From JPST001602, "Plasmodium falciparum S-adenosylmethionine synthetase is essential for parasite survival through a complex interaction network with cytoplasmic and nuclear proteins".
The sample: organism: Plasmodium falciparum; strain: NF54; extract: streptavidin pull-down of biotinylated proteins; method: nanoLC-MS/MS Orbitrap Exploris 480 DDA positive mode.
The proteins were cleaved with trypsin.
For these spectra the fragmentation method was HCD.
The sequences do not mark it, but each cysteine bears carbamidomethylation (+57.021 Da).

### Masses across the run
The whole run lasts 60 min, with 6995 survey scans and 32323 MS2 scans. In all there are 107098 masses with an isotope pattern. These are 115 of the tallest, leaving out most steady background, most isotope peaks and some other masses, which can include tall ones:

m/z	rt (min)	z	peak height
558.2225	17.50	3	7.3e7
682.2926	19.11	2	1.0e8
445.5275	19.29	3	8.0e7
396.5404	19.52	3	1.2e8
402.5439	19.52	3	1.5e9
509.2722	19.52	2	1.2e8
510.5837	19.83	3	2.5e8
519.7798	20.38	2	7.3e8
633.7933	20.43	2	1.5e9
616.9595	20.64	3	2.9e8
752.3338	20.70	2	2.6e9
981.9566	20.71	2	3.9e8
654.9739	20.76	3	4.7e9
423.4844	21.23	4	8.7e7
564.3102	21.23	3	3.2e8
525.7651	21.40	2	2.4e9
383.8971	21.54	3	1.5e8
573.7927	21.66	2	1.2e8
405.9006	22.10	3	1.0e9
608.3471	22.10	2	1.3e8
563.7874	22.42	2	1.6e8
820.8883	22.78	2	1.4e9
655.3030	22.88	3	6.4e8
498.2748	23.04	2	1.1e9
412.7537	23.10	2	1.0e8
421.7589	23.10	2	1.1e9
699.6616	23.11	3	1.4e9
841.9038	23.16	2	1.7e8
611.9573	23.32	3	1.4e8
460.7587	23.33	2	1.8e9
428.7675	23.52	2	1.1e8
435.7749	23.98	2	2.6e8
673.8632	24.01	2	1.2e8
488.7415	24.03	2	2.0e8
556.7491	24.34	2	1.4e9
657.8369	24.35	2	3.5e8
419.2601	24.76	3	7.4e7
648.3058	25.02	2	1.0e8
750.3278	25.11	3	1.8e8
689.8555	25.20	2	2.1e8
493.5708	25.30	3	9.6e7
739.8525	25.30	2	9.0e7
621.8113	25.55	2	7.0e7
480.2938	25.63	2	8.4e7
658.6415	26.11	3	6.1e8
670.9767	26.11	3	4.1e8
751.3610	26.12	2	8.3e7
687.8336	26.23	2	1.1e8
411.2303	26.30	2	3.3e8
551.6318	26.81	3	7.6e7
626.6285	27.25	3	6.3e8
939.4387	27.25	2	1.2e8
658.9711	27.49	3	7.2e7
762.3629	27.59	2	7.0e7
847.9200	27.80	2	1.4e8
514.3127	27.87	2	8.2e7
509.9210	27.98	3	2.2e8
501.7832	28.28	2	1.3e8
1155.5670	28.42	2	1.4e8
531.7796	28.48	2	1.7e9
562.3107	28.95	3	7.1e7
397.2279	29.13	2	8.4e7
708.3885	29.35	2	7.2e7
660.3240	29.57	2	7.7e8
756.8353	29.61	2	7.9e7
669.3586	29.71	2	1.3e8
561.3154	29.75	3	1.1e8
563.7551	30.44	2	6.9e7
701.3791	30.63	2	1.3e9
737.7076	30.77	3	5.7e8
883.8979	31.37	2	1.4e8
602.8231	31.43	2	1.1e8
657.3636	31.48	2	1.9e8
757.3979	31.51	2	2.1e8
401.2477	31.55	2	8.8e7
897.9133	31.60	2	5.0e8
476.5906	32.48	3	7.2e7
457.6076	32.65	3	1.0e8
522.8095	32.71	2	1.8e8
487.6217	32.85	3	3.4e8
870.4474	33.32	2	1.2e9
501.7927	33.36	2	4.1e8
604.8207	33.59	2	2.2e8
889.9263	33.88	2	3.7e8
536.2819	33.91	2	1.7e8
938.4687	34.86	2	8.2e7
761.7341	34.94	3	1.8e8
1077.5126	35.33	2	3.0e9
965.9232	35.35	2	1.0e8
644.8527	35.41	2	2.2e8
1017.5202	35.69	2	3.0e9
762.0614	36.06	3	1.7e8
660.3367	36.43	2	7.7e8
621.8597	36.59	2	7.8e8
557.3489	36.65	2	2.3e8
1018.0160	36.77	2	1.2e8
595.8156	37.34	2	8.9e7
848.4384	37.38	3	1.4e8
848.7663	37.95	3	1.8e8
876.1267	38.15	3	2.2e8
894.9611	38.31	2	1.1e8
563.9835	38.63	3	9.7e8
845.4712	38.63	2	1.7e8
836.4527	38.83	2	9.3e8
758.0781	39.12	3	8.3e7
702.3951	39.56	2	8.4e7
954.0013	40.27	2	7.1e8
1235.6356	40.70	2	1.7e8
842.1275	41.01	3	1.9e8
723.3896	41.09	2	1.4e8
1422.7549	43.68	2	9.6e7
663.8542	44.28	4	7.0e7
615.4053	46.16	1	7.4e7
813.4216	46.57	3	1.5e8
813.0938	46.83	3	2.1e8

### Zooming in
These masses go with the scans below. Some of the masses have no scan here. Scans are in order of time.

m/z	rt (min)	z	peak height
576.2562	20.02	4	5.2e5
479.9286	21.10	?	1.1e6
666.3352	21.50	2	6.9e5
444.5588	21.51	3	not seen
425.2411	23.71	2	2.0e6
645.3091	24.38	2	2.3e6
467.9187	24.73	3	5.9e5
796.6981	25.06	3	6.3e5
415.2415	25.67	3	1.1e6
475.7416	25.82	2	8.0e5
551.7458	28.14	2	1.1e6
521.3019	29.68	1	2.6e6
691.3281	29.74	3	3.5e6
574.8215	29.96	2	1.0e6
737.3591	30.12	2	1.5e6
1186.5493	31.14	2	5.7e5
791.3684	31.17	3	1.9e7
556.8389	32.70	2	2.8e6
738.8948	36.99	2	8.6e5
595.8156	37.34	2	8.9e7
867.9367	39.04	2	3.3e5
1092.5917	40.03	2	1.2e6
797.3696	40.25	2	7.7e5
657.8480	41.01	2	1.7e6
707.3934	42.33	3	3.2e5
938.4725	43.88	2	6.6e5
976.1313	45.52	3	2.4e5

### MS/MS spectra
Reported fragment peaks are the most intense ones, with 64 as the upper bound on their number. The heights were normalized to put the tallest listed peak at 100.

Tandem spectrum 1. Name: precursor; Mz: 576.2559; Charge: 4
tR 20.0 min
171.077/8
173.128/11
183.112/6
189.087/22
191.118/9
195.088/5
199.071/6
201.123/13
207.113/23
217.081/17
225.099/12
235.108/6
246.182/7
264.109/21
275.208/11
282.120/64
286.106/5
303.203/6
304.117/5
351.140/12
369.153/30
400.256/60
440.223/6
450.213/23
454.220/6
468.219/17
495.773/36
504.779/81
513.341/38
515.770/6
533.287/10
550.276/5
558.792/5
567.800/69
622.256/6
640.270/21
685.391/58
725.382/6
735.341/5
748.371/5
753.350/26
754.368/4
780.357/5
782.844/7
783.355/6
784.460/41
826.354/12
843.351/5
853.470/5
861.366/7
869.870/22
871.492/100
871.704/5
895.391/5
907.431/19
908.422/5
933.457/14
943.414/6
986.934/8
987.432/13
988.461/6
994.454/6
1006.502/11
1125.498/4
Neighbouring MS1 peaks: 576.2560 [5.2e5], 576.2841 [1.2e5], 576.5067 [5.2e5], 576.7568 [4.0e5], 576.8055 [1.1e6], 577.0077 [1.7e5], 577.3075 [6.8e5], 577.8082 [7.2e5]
Hits:
1. ISESFSSSTNHMVDETCDKK (very likely)
Fragment annotation:
* 173.128 = a2+
* 183.112 = b2-H2O+
* 201.123 = b2+
* 275.208 = y2+
* 550.276 = y4+
* 780.357 = y6+
* 782.844 = y13++
* 826.354 = b15++
* 861.366 = y15-NH3++
* 869.870 = y15++
* 895.391 = y7+
* 908.422 = b9-H2O+
* 943.414 = y16++
* 986.934 = y17++
* 987.432 = y17++ isotope
* 994.454 = y8+
* 1125.498 = y9+
Further peaks fit a co-eluting peptide: SGHSVGDLPGVK/2 at m/z 576.81, with y2+ 246.182, b3+ 282.120, y3+ 303.203, b4+ 369.153, y4+ 400.256, b5+ 468.219, y5+ 513.341, b7+ 640.270, y7+ 685.391, y8+ 784.460, y9+ 871.492, b10+ 907.431, b11+ 1006.502

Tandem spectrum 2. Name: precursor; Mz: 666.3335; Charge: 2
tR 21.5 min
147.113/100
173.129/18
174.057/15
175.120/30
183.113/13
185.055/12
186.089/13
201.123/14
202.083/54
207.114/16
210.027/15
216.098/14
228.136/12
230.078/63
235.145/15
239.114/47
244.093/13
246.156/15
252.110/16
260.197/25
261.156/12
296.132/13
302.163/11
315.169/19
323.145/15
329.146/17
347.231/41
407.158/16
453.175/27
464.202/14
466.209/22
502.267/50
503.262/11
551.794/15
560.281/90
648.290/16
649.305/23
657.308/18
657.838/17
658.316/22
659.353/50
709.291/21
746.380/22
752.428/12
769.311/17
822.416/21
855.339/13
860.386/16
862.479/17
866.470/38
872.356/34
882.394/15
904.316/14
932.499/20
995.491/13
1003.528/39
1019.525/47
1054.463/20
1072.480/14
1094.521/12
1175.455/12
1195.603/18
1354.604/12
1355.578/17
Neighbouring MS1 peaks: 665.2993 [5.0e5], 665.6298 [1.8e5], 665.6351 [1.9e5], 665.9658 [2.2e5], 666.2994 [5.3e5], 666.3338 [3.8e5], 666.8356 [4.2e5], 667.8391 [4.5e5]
Hits:
1. NDVHNEYISIK (near certain)
Fragment annotation:
* 147.113 = y1+
* 202.083 = a2+
* 230.078 = b2+
* 260.197 = y2+
* 329.146 = b3+
* 347.231 = y3+
* 407.158 = internal NEY
* 466.209 = b4+
* 502.267 = y8++
* 551.794 = y9++
* 709.291 = b6+
* 752.428 = y6+
* 855.339 = b7-NH3+
* 866.470 = y7+
* 872.356 = b7+
* 1003.528 = y8+
* 1054.463 = b9-H2O+
* 1072.480 = b9+

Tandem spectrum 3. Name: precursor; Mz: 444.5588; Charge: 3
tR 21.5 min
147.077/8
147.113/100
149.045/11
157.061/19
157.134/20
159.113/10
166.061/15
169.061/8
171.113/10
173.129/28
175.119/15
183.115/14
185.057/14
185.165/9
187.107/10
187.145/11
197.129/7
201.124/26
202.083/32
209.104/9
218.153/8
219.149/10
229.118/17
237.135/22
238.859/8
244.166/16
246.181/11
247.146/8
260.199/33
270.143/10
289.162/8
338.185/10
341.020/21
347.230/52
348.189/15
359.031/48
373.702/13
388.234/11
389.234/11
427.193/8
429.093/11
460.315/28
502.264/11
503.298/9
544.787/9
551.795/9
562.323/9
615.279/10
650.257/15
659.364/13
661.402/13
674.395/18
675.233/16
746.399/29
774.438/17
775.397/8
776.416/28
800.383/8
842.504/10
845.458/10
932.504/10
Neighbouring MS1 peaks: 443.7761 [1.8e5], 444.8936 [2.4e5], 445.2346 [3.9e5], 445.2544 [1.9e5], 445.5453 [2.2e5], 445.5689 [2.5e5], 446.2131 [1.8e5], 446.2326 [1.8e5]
Same neutral mass as scan 2, in a different charge state and at about the same time. Shared peaks include that scan's y1+, y2+, y3+, y8++ and y9++.
Hits:
1. NDVHNEYISIK (near certain)
Fragment annotation:
* 147.113 = y1+
* 202.083 = a2+
* 260.199 = y2+
* 347.230 = y3+
* 460.315 = y4+
* 502.264 = y8++
* 551.795 = y9++

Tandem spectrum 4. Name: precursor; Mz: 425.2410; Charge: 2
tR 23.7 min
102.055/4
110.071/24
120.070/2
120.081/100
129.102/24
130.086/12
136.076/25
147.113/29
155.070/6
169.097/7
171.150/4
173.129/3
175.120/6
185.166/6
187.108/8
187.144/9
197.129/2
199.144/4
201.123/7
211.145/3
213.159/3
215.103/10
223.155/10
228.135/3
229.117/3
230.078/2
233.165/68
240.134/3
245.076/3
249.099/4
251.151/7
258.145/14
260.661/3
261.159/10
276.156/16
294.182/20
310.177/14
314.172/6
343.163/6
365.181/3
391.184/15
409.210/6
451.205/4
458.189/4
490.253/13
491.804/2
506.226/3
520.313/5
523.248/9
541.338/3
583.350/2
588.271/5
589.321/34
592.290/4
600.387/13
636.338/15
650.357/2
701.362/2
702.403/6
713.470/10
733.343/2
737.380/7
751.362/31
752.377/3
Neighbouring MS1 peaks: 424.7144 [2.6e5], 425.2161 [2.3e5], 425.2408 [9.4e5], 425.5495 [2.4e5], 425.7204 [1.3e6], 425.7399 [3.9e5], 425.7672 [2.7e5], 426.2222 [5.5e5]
Hits:
1. FIVVDEK (near certain)
Fragment annotation:
* 102.055 = Imm-E
* 120.081 = Imm-F
* 129.102 = y1-H2O+
* 130.086 = y1-NH3+
* 147.113 = y1+
* 171.150 = internal VV-CO
* 185.166 = internal IV-CO
* 187.108 = internal VD-CO
* 199.144 = internal VV
* 213.159 = internal IV
* 215.103 = internal VD
* 233.165 = a2+
* 245.076 = internal DE
* 258.145 = y2-H2O+
* 261.159 = b2+
* 276.156 = y2+
* 314.172 = internal VVD
* 391.184 = y3+
* 490.253 = y4+
* 589.321 = y5+
* 702.403 = y6+

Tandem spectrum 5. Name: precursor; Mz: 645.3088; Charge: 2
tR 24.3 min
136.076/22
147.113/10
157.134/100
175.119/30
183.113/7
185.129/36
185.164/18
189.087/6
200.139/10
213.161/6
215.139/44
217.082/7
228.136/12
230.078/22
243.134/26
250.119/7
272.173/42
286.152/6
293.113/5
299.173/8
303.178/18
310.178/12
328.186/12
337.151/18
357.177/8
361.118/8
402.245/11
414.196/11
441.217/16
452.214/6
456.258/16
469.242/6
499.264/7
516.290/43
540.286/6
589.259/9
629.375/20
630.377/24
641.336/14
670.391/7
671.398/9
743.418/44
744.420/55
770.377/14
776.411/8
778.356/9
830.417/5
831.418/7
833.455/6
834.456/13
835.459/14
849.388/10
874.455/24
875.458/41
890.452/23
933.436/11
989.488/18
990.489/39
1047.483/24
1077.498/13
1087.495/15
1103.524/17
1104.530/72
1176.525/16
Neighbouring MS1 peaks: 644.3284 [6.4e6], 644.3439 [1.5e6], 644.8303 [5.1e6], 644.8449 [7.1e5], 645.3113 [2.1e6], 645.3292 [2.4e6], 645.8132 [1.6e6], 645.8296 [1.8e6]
Hits:
1. IENYETVMYK (near certain)
Fragment annotation:
* 136.076 = Imm-Y
* 147.113 = y1+
* 215.139 = a2+
* 243.134 = b2+
* 310.178 = y2+
* 357.177 = b3+
* 441.217 = y3+
* 540.286 = y4+
* 641.336 = y5+
* 770.377 = y6+
* 933.436 = y7+
* 1047.483 = y8+
* 1176.525 = y9+
Further peaks fit a co-eluting peptide: ALNDMNINVQR/2 at m/z 644.33, with y1+ 175.119, b2+ 185.129, b3+ 299.173, y2+ 303.178, y3+ 402.245, b4+ 414.196, y4+ 516.290, y5+ 629.375, y6+ 743.418, y7+ 874.455, y8+ 989.488, y9+ 1103.524

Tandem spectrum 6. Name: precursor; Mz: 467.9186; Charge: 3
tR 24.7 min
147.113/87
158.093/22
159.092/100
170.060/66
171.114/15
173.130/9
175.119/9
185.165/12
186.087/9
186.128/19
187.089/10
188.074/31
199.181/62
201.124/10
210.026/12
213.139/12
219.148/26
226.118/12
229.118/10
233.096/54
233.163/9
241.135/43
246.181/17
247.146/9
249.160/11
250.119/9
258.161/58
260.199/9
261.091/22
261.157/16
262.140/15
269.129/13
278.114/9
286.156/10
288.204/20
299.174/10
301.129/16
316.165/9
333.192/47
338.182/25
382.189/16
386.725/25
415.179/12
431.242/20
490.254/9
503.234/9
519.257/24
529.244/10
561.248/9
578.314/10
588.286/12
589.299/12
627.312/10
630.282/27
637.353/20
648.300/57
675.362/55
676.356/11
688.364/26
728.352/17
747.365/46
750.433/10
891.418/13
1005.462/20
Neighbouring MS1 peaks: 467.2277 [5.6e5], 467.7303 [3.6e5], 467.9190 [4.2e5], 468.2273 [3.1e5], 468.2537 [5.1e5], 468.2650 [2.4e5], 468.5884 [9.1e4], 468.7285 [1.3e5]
Hits:
1. IIGINYTHVEDK (near certain)
Fragment annotation:
* 147.113 = y1+
* 187.089 = y3-H2O++
* 199.181 = a2+
* 262.140 = y2+
* 490.254 = y4+
* 503.234 = y8++
* 588.286 = y10++
* 627.312 = y5+
* 728.352 = y6+
* 891.418 = y7+
* 1005.462 = y8+

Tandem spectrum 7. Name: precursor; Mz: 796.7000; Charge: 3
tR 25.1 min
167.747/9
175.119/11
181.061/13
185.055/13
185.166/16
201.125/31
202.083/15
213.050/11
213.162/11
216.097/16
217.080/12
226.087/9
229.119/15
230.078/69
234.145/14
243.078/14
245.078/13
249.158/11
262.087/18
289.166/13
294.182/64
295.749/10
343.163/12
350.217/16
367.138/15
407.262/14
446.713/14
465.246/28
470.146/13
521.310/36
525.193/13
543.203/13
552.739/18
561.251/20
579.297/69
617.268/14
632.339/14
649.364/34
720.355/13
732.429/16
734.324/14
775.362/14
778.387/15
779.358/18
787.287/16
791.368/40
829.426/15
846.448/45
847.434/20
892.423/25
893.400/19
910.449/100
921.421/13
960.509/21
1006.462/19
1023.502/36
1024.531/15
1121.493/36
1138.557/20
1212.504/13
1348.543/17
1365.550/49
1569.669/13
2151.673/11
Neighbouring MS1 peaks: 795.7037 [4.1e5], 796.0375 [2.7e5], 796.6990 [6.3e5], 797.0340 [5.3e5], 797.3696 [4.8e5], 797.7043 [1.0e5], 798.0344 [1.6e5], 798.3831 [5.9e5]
Hits:
1. IVHDNPDTNDEDINM(+15.99)QNLFK (near certain)
Fragment annotation:
* 185.166 = a2+
* 201.125 = internal DI-CO
* 202.083 = internal DN-CO
* 213.162 = b2+
* 216.097 = internal TN
* 229.119 = internal DI
* 230.078 = internal DN
* 245.078 = internal DE
* 262.087 = internal NM(+15.99)
* 294.182 = y2+
* 343.163 = internal DIN
* 350.217 = b3+
* 367.138 = internal HDN
* 407.262 = y3+
* 446.713 = b8++
* 465.246 = b4+
* 521.310 = y4+
* 543.203 = internal PDTND
* 552.739 = b10-NH3++
* 561.251 = b10++
* 579.297 = b5+
* 632.339 = y5-NH3+
* 649.364 = y5+
* 775.362 = precursor-CH4SO+++
* 791.368 = b7+
* 846.448 = y7-CH4SO+
* 892.423 = b8+
* 910.449 = y7+
* 1006.462 = b9+
* 1121.493 = b10+
* 1138.557 = y9+
* 1348.543 = b12-NH3+
* 1365.550 = b12+

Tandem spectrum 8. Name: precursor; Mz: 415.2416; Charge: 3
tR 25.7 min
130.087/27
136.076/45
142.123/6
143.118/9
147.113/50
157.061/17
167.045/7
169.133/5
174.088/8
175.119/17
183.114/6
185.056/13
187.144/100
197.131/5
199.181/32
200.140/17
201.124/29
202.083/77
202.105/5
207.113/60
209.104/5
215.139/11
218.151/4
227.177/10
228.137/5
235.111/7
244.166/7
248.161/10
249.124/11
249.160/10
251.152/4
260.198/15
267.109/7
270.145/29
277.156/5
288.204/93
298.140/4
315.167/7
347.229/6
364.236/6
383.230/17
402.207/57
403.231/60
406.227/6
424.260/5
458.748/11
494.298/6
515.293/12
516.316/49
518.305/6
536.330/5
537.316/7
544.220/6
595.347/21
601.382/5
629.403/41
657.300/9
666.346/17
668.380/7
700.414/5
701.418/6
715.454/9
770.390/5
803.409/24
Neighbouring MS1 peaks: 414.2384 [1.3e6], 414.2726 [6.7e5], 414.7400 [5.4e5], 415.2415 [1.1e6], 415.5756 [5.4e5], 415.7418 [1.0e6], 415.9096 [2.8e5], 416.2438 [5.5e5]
Hits:
1. TILIHEYNLK (near certain)
Fragment annotation:
* 130.087 = y1-NH3+
* 136.076 = Imm-Y
* 147.113 = y1+
* 187.144 = a2+
* 197.131 = b2-H2O+
* 215.139 = b2+
* 260.198 = y2+
* 364.236 = internal LIH
* 402.207 = y6++
* 458.748 = y7++
* 515.293 = y8++
* 544.220 = internal HEYN
* 666.346 = y5+
* 803.409 = y6+
Further peaks fit a co-eluting peptide: SNIIDLR/2 at m/z 415.74, with y1+ 175.119, b2+ 202.083, y2+ 288.204, b3+ 315.167, y3+ 403.231, y4+ 516.316, y5+ 629.403

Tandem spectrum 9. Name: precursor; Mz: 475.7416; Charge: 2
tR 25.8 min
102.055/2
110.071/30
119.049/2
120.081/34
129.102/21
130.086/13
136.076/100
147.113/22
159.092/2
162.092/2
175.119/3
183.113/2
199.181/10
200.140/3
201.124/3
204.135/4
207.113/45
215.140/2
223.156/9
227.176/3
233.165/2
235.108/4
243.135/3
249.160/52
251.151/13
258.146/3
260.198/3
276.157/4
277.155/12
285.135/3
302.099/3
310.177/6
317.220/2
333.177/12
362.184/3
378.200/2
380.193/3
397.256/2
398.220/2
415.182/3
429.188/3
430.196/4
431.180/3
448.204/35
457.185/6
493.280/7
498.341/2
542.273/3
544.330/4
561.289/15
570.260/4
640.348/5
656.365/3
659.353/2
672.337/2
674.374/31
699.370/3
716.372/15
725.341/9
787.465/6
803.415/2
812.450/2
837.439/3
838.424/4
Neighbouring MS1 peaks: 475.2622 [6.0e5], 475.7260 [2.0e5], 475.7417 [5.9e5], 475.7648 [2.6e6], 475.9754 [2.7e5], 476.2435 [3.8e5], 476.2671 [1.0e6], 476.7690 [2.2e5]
Hits:
1. SFGDFHLK (near certain)
Fragment annotation:
* 110.071 = Imm-H
* 120.081 = Imm-F
* 129.102 = y1-H2O+
* 130.086 = y1-NH3+
* 147.113 = y1+
* 207.113 = a2+
* 235.108 = b2+
* 260.198 = y2+
* 397.256 = y3+
* 398.220 = internal FHL
* 457.185 = internal GDFH
* 544.330 = y4+
* 659.353 = y5+
* 716.372 = y6+

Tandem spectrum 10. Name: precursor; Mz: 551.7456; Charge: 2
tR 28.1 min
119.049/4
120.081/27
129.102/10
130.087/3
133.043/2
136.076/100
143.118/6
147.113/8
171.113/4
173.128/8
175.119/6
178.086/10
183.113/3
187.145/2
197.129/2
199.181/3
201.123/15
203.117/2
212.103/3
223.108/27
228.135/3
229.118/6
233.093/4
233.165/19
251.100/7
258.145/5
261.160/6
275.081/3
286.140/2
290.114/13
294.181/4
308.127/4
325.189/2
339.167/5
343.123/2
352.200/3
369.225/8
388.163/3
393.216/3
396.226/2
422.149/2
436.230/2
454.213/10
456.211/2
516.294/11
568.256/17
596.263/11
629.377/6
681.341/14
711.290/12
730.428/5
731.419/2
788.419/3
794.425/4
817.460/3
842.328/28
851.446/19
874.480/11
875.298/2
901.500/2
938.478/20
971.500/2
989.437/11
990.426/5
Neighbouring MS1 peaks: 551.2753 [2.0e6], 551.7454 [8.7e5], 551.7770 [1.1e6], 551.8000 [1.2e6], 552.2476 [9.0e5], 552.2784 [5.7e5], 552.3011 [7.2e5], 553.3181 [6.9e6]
Hits:
1. IFMDCFNR (near certain)
Fragment annotation:
* 120.081 = Imm-F
* 133.043 = Imm-C(cam)
* 175.119 = y1+
* 233.165 = a2+
* 261.160 = b2+
* 422.149 = internal CFN
* 436.230 = y3+
* 596.263 = y4+
* 711.290 = y5+
* 842.328 = y6+
Further peaks fit a co-eluting peptide: YSGLINCFK/2 at m/z 551.27, with y1+ 147.113, b2+ 251.100, y2+ 294.181, b3+ 308.127, y3+ 454.213, y4+ 568.256, y5+ 681.341, y6+ 794.425, y7+ 851.446, y8+ 938.478

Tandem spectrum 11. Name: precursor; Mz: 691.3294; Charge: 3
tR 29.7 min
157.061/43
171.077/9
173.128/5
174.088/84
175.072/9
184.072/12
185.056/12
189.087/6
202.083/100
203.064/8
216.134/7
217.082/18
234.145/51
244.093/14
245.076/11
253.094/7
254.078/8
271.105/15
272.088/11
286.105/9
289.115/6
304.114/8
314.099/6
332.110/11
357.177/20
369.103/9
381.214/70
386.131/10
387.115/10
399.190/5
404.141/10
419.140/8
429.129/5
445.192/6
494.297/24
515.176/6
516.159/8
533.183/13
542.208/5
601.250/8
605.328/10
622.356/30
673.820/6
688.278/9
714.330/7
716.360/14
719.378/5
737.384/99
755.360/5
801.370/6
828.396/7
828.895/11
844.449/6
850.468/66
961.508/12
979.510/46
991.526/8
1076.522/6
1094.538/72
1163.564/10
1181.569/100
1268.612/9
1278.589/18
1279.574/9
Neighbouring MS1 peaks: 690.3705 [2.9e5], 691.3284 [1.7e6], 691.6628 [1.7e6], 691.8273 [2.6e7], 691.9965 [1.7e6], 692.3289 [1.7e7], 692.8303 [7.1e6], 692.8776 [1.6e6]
Hits:
1. TDSLFECEVFKPEQTNK (very likely)
Fragment annotation:
* 189.087 = a2+
* 217.082 = b2+
* 286.105 = b3-H2O+
* 304.114 = b3+
* 399.190 = b4-H2O+
* 716.360 = y6+
* 828.396 = y13++
* 828.895 = y13++ isotope
* 844.449 = y7+
* 991.526 = y8+

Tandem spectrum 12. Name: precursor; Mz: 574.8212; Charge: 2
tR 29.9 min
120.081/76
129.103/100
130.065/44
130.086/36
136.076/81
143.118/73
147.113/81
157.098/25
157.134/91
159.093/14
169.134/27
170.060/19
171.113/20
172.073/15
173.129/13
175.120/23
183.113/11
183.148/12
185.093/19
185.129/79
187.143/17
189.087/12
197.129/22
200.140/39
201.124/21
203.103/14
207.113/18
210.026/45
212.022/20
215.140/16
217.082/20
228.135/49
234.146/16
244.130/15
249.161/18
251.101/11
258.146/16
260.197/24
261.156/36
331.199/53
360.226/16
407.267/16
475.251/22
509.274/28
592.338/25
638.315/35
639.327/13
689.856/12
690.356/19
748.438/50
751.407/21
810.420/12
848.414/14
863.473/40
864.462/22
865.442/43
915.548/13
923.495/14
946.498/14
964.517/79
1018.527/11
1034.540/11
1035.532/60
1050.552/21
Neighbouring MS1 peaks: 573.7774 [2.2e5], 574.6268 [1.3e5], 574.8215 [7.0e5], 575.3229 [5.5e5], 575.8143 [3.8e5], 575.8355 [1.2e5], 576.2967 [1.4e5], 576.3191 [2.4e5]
Hits:
1. IATDGVNAFLK (near certain)
Fragment annotation:
* 120.081 = Imm-F
* 129.103 = y1-H2O+
* 130.086 = y1-NH3+
* 147.113 = y1+
* 157.134 = a2+
* 185.129 = b2+
* 260.197 = y2+
* 407.267 = y3+
* 509.274 = y10-H2O++
* 592.338 = y5+
* 748.438 = y7+
* 863.473 = y8+
* 946.498 = y9-H2O+
* 964.517 = y9+
* 1018.527 = y10-NH3+

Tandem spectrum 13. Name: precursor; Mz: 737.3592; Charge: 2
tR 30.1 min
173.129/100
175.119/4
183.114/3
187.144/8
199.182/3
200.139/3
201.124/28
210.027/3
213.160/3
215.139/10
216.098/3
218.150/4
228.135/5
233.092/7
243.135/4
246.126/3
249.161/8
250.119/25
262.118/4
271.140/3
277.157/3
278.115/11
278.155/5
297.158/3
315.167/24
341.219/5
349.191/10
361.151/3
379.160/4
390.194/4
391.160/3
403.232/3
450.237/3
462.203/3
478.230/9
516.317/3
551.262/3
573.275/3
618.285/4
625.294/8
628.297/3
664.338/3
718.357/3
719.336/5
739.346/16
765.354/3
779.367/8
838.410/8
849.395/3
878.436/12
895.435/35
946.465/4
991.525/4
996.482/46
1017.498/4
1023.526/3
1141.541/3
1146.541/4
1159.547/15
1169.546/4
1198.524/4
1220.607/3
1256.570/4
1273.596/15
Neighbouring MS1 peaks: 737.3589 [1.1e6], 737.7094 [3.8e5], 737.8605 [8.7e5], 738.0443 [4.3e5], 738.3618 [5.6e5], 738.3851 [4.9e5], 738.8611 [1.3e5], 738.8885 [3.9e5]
Hits:
1. SINYTGVNFEAMK (near certain)
Fragment annotation:
* 173.129 = a2+
* 183.114 = b2-H2O+
* 200.139 = internal IN-CO
* 201.124 = b2+
* 228.135 = internal IN
* 250.119 = internal NY-CO
* 262.118 = internal NF
* 271.140 = internal GVN
* 278.115 = internal NY
* 278.155 = y2+
* 297.158 = b3-H2O+
* 315.167 = b3+
* 349.191 = y3+
* 361.151 = internal NYT-H2O
* 379.160 = internal NYT
* 391.160 = internal NFE
* 450.237 = a4+
* 478.230 = b4+
* 618.285 = b6-H2O+
* 625.294 = y5+
* 628.297 = y11-H2O++
* 739.346 = y6+
* 838.410 = y7+
* 895.435 = y8+
* 996.482 = b9+
* 1141.541 = y10-H2O+
* 1159.547 = y10+
* 1256.570 = y11-NH3+
* 1273.596 = y11+

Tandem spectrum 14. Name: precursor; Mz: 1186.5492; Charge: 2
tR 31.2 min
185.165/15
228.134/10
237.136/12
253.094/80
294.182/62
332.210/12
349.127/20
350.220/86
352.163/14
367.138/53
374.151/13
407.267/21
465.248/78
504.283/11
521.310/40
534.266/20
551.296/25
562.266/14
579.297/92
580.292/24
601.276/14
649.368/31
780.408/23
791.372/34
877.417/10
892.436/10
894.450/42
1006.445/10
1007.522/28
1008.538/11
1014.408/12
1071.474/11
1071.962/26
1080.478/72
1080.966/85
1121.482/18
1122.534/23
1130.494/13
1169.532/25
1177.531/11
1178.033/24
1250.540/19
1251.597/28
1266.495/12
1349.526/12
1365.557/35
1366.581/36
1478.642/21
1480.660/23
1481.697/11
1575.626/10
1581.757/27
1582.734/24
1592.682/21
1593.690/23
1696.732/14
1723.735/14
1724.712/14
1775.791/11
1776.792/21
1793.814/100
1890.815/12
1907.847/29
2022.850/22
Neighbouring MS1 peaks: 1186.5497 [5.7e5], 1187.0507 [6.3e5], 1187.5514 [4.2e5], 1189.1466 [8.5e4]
Relative to scan 7, this peptide measures about 15.99 Da lighter. The peaks in common include scan 7's b7+, b9+, b10+, b12+, y2+, y3+, y4+ and y5+. Shifted by that mass: that scan's y7+ to 894.450.
Hits:
1. IVHDNPDTNDEDINMQNLFK (near certain)
Fragment annotation:
* 185.165 = a2+
* 228.134 = internal IN
* 237.136 = internal VH
* 253.094 = internal HD
* 294.182 = y2+
* 332.210 = b3-H2O+
* 350.220 = b3+
* 352.163 = internal VHD
* 367.138 = internal HDN
* 374.151 = internal NMQ
* 407.267 = y3+
* 465.248 = b4+
* 504.283 = y4-NH3+
* 521.310 = y4+
* 551.296 = a5+
* 562.266 = b5-NH3+
* 579.297 = b5+
* 649.368 = y5+
* 780.408 = y6+
* 791.372 = b7+
* 877.417 = y7-NH3+
* 894.450 = y7+
* 1006.445 = b9+
* 1007.522 = y8+
* 1071.474 = y18-H2O++
* 1071.962 = y18-NH3++
* 1080.478 = y18++
* 1121.482 = b10+
* 1177.531 = precursor-H2O++
* 1178.033 = precursor-NH3++
* 1250.540 = b11+
* 1251.597 = y10+
* 1365.557 = b12+
* 1478.642 = b13+
* 1480.660 = y12+
* 1592.682 = b14+
* 1593.690 = b14+ isotope
* 1696.732 = y14+
* 1723.735 = b15+
* 1775.791 = y15-H2O+
* 1776.792 = y15-NH3+
* 1793.814 = y15+
* 1890.815 = y16-NH3+
* 1907.847 = y16+
* 2022.850 = y17+

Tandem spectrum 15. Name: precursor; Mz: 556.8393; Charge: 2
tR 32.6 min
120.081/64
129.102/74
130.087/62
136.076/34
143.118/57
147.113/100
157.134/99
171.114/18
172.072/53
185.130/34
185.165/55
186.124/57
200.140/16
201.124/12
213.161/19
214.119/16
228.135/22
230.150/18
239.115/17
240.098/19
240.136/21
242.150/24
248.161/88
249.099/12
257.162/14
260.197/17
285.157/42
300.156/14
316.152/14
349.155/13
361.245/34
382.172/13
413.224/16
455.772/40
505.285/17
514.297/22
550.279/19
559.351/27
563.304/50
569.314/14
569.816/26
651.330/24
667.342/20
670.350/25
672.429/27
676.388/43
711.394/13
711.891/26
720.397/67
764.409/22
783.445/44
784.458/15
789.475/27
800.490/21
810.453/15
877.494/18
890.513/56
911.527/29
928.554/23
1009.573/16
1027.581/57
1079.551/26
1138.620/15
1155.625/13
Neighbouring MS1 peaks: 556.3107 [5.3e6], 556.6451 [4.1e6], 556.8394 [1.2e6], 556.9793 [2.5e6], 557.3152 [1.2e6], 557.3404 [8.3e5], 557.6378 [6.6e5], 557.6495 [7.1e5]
Hits:
1. AIQQLADIIK (near certain)
Fragment annotation:
* 129.102 = y1-H2O+
* 130.087 = y1-NH3+
* 147.113 = y1+
* 157.134 = a2+
* 185.130 = b2+
* 260.197 = y2+
* 300.156 = internal LAD
* 455.772 = y8-H2O++
* 559.351 = y5+
* 672.429 = y6+
* 800.490 = y7+
* 911.527 = y8-NH3+
* 928.554 = y8+
Further peaks fit a co-eluting peptide: GGIGNIQHTLISDITK/3 at m/z 556.31, with b3+ 228.135, y2+ 248.161, b4+ 285.157, y3+ 361.245, y5+ 563.304, y6+ 676.388, y7+ 789.475, y9+ 1027.581

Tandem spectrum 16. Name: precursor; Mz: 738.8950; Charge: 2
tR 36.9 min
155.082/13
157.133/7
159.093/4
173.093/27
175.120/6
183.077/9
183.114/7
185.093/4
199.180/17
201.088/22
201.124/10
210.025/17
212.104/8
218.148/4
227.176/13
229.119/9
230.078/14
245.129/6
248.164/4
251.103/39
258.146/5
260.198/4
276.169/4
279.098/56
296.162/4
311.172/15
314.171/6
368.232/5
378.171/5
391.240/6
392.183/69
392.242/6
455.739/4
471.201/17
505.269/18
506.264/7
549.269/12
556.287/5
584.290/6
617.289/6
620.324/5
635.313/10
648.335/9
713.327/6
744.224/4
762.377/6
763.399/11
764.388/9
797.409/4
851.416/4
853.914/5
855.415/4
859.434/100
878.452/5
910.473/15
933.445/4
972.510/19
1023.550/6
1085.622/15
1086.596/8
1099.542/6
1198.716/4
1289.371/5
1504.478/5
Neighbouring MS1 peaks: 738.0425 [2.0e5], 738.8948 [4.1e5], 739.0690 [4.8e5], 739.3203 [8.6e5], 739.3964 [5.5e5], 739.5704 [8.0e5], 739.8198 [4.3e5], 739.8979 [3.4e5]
Hits:
1. DYILIPNVCIEK (near certain)
Fragment annotation:
* 199.180 = internal IL-CO
* 212.104 = internal PN
* 227.176 = internal IL
* 251.103 = a2+
* 258.146 = y2-H2O+
* 279.098 = b2+
* 311.172 = internal PNV
* 392.183 = b3+
* 471.201 = internal PNVC
* 505.269 = b4+
* 549.269 = y4+
* 584.290 = internal PNVCI
* 648.335 = y5+
* 713.327 = internal PNVCIE
* 762.377 = y6+
* 859.434 = y7+
* 972.510 = y8+
* 1085.622 = y9+

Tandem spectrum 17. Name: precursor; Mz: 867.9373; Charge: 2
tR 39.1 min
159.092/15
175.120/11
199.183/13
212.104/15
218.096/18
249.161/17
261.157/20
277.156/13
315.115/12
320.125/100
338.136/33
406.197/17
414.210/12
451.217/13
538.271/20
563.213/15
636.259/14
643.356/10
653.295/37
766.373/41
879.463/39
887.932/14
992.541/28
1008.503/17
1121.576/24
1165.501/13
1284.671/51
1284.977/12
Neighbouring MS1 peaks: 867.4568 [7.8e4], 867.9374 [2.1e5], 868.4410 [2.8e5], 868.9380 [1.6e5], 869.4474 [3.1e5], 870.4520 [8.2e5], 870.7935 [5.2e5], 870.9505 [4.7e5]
Hits:
1. SSYLYEIILDNYNK (near certain)
Fragment annotation:
* 249.161 = internal YL-CO
* 261.157 = y2+
* 277.156 = internal YL
* 320.125 = b3-H2O+
* 338.136 = b3+
* 406.197 = internal LYE
* 451.217 = b4+
* 538.271 = y4+
* 636.259 = y5-NH3+
* 653.295 = y5+
* 766.373 = y6+
* 879.463 = y7+
* 992.541 = y8+
* 1121.576 = y9+
* 1284.671 = y10+

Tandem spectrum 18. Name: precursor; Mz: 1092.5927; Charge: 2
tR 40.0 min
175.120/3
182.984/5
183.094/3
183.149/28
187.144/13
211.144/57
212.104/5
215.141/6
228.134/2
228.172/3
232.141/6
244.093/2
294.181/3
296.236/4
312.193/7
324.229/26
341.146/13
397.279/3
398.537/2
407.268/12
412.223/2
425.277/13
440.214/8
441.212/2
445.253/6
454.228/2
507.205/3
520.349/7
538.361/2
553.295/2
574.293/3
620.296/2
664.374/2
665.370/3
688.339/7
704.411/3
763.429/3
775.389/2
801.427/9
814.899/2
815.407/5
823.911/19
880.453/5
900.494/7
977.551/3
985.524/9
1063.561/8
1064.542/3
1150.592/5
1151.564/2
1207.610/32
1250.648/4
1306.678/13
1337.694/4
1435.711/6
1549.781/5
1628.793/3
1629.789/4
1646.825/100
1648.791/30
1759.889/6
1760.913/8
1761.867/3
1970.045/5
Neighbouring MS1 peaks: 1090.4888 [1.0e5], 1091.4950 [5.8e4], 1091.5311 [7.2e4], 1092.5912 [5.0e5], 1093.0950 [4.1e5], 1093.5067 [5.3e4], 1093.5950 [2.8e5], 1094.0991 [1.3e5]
Hits:
1. TIPLLPNEVGSYVLNENVGR (near certain)
Fragment annotation:
* 175.120 = y1+
* 183.149 = internal IP-CO
* 187.144 = a2+
* 211.144 = internal IP
* 212.104 = internal PN
* 215.141 = b2+
* 228.134 = internal LN
* 232.141 = y2+
* 244.093 = internal NE
* 294.181 = b3-H2O+
* 312.193 = b3+
* 324.229 = internal IPL
* 341.146 = internal PNE
* 407.268 = b4-H2O+
* 425.277 = b4+
* 440.214 = internal PNEV
* 445.253 = y4+
* 454.228 = internal LPNE
* 520.349 = b5-H2O+
* 538.361 = b5+
* 574.293 = y5+
* 688.339 = y6+
* 775.389 = y14++
* 801.427 = y7+
* 814.899 = y15-H2O++
* 815.407 = y15-NH3++
* 823.911 = y15++
* 880.453 = y16++
* 900.494 = y8+
* 985.524 = y18++
* 1063.561 = y9+
* 1150.592 = y10+
* 1207.610 = y11+
* 1306.678 = y12+
* 1435.711 = y13+
* 1549.781 = y14+
* 1628.793 = y15-H2O+
* 1629.789 = y15-NH3+
* 1646.825 = y15+
* 1759.889 = y16+
* 1970.045 = y18+

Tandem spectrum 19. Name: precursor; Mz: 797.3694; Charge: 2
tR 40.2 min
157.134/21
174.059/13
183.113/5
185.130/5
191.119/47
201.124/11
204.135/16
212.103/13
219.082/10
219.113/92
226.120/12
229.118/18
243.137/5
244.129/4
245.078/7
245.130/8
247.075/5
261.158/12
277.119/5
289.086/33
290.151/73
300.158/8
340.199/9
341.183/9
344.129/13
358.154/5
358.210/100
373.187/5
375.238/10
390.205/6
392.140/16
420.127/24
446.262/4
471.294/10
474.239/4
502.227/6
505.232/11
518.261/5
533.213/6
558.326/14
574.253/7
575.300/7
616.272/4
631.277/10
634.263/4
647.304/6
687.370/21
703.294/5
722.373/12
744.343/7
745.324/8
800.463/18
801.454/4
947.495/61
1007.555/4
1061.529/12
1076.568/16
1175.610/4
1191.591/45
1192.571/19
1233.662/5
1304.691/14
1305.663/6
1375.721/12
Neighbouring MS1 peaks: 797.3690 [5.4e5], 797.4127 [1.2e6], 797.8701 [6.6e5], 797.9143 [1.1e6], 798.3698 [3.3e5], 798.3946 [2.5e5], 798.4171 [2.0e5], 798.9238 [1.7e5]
Hits:
1. (+42.01)-MDMLNPQFEEIGK (near certain)
Fragment annotation:
* 174.059 = b1+
* 204.135 = y2+
* 289.086 = b2+
* 300.158 = internal EIG
* 373.187 = internal PQF
* 420.127 = b3+
* 446.262 = y4+
* 533.213 = b4+
* 575.300 = y5+
* 631.277 = internal PQFEE
* 722.373 = y6+
* 947.495 = y8+
* 1061.529 = y9+
* 1305.663 = y11+

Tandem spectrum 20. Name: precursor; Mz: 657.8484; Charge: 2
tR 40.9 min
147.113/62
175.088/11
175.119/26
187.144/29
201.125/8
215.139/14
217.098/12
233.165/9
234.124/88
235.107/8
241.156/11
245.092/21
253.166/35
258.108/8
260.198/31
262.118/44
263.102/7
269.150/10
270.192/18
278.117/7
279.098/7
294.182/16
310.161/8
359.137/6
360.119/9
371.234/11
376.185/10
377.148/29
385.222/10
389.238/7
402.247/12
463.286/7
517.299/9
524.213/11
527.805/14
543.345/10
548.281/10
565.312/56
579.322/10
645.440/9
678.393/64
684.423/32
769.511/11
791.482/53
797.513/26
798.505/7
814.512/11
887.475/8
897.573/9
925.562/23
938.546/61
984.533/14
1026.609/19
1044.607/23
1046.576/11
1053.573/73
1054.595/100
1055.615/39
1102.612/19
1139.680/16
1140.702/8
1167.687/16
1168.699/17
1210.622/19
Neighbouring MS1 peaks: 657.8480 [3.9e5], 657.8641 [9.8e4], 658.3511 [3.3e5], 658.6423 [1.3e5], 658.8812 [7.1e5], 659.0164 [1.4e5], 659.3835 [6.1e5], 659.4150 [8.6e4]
Hits:
1. NFDFLIYNLR (near certain)
Fragment annotation:
* 175.119 = y1+
* 234.124 = a2+
* 235.107 = internal FD-CO
* 245.092 = b2-NH3+
* 262.118 = b2+
* 263.102 = internal FD
* 270.192 = y2-H2O+
* 359.137 = b3-H2O+
* 360.119 = b3-NH3+
* 376.185 = internal DFL
* 377.148 = b3+
* 385.222 = y3-NH3+
* 402.247 = y3+
* 524.213 = b4+
* 548.281 = y4-NH3+
* 565.312 = y4+
* 678.393 = y5+
* 791.482 = y6+
* 938.546 = y7+
* 1053.573 = y8+

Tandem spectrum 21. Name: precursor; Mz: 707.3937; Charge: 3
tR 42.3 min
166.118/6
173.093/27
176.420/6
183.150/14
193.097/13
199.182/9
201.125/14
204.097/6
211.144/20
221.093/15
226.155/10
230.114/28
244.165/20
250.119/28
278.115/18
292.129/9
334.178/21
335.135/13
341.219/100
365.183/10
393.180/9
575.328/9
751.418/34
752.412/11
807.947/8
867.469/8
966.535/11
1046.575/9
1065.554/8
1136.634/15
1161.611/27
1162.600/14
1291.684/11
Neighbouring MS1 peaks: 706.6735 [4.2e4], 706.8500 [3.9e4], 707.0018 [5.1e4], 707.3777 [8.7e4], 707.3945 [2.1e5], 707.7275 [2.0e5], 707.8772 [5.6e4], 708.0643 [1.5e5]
Hits:
1. TAGYLLPIINHMLINDPPK (very likely)
Fragment annotation:
* 173.093 = b2+
* 183.150 = internal LP-CO
* 193.097 = internal GY-CO
* 211.144 = internal LP
* 221.093 = internal GY
* 226.155 = y2-H2O+
* 230.114 = b3+
* 244.165 = y2+
* 292.129 = internal AGY
* 334.178 = internal GYL
* 341.219 = y3+
* 365.183 = a4+
* 393.180 = b4+
* 575.328 = internal PIINH
* 751.418 = y13++
* 807.947 = y14++
* 1291.684 = y11+

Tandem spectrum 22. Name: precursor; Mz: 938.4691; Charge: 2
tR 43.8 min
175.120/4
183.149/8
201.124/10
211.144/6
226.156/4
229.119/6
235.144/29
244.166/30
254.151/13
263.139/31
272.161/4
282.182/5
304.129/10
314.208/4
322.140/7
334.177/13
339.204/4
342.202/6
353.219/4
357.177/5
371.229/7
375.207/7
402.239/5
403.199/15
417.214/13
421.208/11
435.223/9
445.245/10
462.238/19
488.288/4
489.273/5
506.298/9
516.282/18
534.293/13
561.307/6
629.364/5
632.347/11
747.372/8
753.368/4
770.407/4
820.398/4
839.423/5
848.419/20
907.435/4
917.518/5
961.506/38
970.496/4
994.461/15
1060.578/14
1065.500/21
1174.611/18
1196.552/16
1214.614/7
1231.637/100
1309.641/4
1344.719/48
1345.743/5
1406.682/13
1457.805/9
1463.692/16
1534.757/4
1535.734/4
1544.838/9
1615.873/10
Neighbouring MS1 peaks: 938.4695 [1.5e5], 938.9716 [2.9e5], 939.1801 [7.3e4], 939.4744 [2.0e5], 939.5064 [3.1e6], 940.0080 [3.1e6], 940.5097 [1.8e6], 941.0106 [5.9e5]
Hits:
1. LDIAGPLMASSFSTYFR (near certain)
Fragment annotation:
* 175.120 = y1+
* 201.124 = a2+
* 229.119 = b2+
* 314.208 = a3+
* 342.202 = b3+
* 820.398 = y6+
* 907.435 = y7+
* 994.461 = y8+
* 1065.500 = y9+
* 1196.552 = y10+
* 1309.641 = y11+
* 1406.682 = y12+
* 1463.692 = y13+
* 1534.757 = y14+

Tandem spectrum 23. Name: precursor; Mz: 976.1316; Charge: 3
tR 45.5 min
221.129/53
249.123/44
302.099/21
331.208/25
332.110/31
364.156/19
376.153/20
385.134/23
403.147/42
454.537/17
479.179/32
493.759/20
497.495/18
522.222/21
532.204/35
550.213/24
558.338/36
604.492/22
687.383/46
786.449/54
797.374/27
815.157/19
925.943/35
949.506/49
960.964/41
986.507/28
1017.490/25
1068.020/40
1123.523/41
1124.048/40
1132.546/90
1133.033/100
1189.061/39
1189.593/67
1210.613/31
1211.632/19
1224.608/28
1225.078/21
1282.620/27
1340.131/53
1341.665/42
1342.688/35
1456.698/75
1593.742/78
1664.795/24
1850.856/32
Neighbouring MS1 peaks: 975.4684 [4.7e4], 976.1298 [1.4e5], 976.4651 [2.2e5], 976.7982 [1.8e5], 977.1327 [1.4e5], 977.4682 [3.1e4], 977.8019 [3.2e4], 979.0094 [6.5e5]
Hits:
1. FTDDAIETIANAAHDMNFYVENIGVR (near certain)
Fragment annotation:
* 221.129 = a2+
* 249.123 = b2+
* 302.099 = internal DDA
* 331.208 = y3+
* 332.110 = internal TDD
* 364.156 = b3+
* 403.147 = internal TDDA
* 479.179 = b4+
* 522.222 = a5+
* 532.204 = b5-H2O+
* 550.213 = b5+
* 558.338 = y5+
* 687.383 = y6+
* 786.449 = y7+
* 797.374 = y13++
* 949.506 = y8+
* 960.964 = y17++
* 1017.490 = y18++
* 1068.020 = y19++
* 1123.523 = y20-H2O++
* 1124.048 = y20-NH3++
* 1132.546 = y20++
* 1189.061 = y21++
* 1210.613 = y10+
* 1224.608 = y22++
* 1341.665 = y11+
* 1456.698 = y12+
* 1593.742 = y13+
* 1664.795 = y14+

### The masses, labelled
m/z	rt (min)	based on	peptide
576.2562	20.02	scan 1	ISESFSSSTNHMVDETCDKK
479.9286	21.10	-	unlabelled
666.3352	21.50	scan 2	NDVHNEYISIK
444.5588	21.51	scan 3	NDVHNEYISIK
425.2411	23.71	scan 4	FIVVDEK
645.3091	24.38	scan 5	IENYETVMYK
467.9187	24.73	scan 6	IIGINYTHVEDK
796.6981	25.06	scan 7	IVHDNPDTNDEDINM(+15.99)QNLFK
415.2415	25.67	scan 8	TILIHEYNLK
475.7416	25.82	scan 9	SFGDFHLK
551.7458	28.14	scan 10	IFMDCFNR
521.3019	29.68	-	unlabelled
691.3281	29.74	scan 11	TDSLFECEVFKPEQTNK
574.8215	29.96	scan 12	IATDGVNAFLK
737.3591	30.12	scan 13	SINYTGVNFEAMK
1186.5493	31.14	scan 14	IVHDNPDTNDEDINMQNLFK
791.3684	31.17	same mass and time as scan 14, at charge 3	IVHDNPDTNDEDINMQNLFK
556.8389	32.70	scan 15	AIQQLADIIK
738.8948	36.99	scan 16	DYILIPNVCIEK
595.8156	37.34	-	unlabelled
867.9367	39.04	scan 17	SSYLYEIILDNYNK
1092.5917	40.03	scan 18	TIPLLPNEVGSYVLNENVGR
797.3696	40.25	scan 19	(+42.01)-MDMLNPQFEEIGK
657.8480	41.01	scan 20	NFDFLIYNLR
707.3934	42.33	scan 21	TAGYLLPIINHMLINDPPK
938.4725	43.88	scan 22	LDIAGPLMASSFSTYFR
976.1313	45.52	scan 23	FTDDAIETIANAAHDMNFYVENIGVR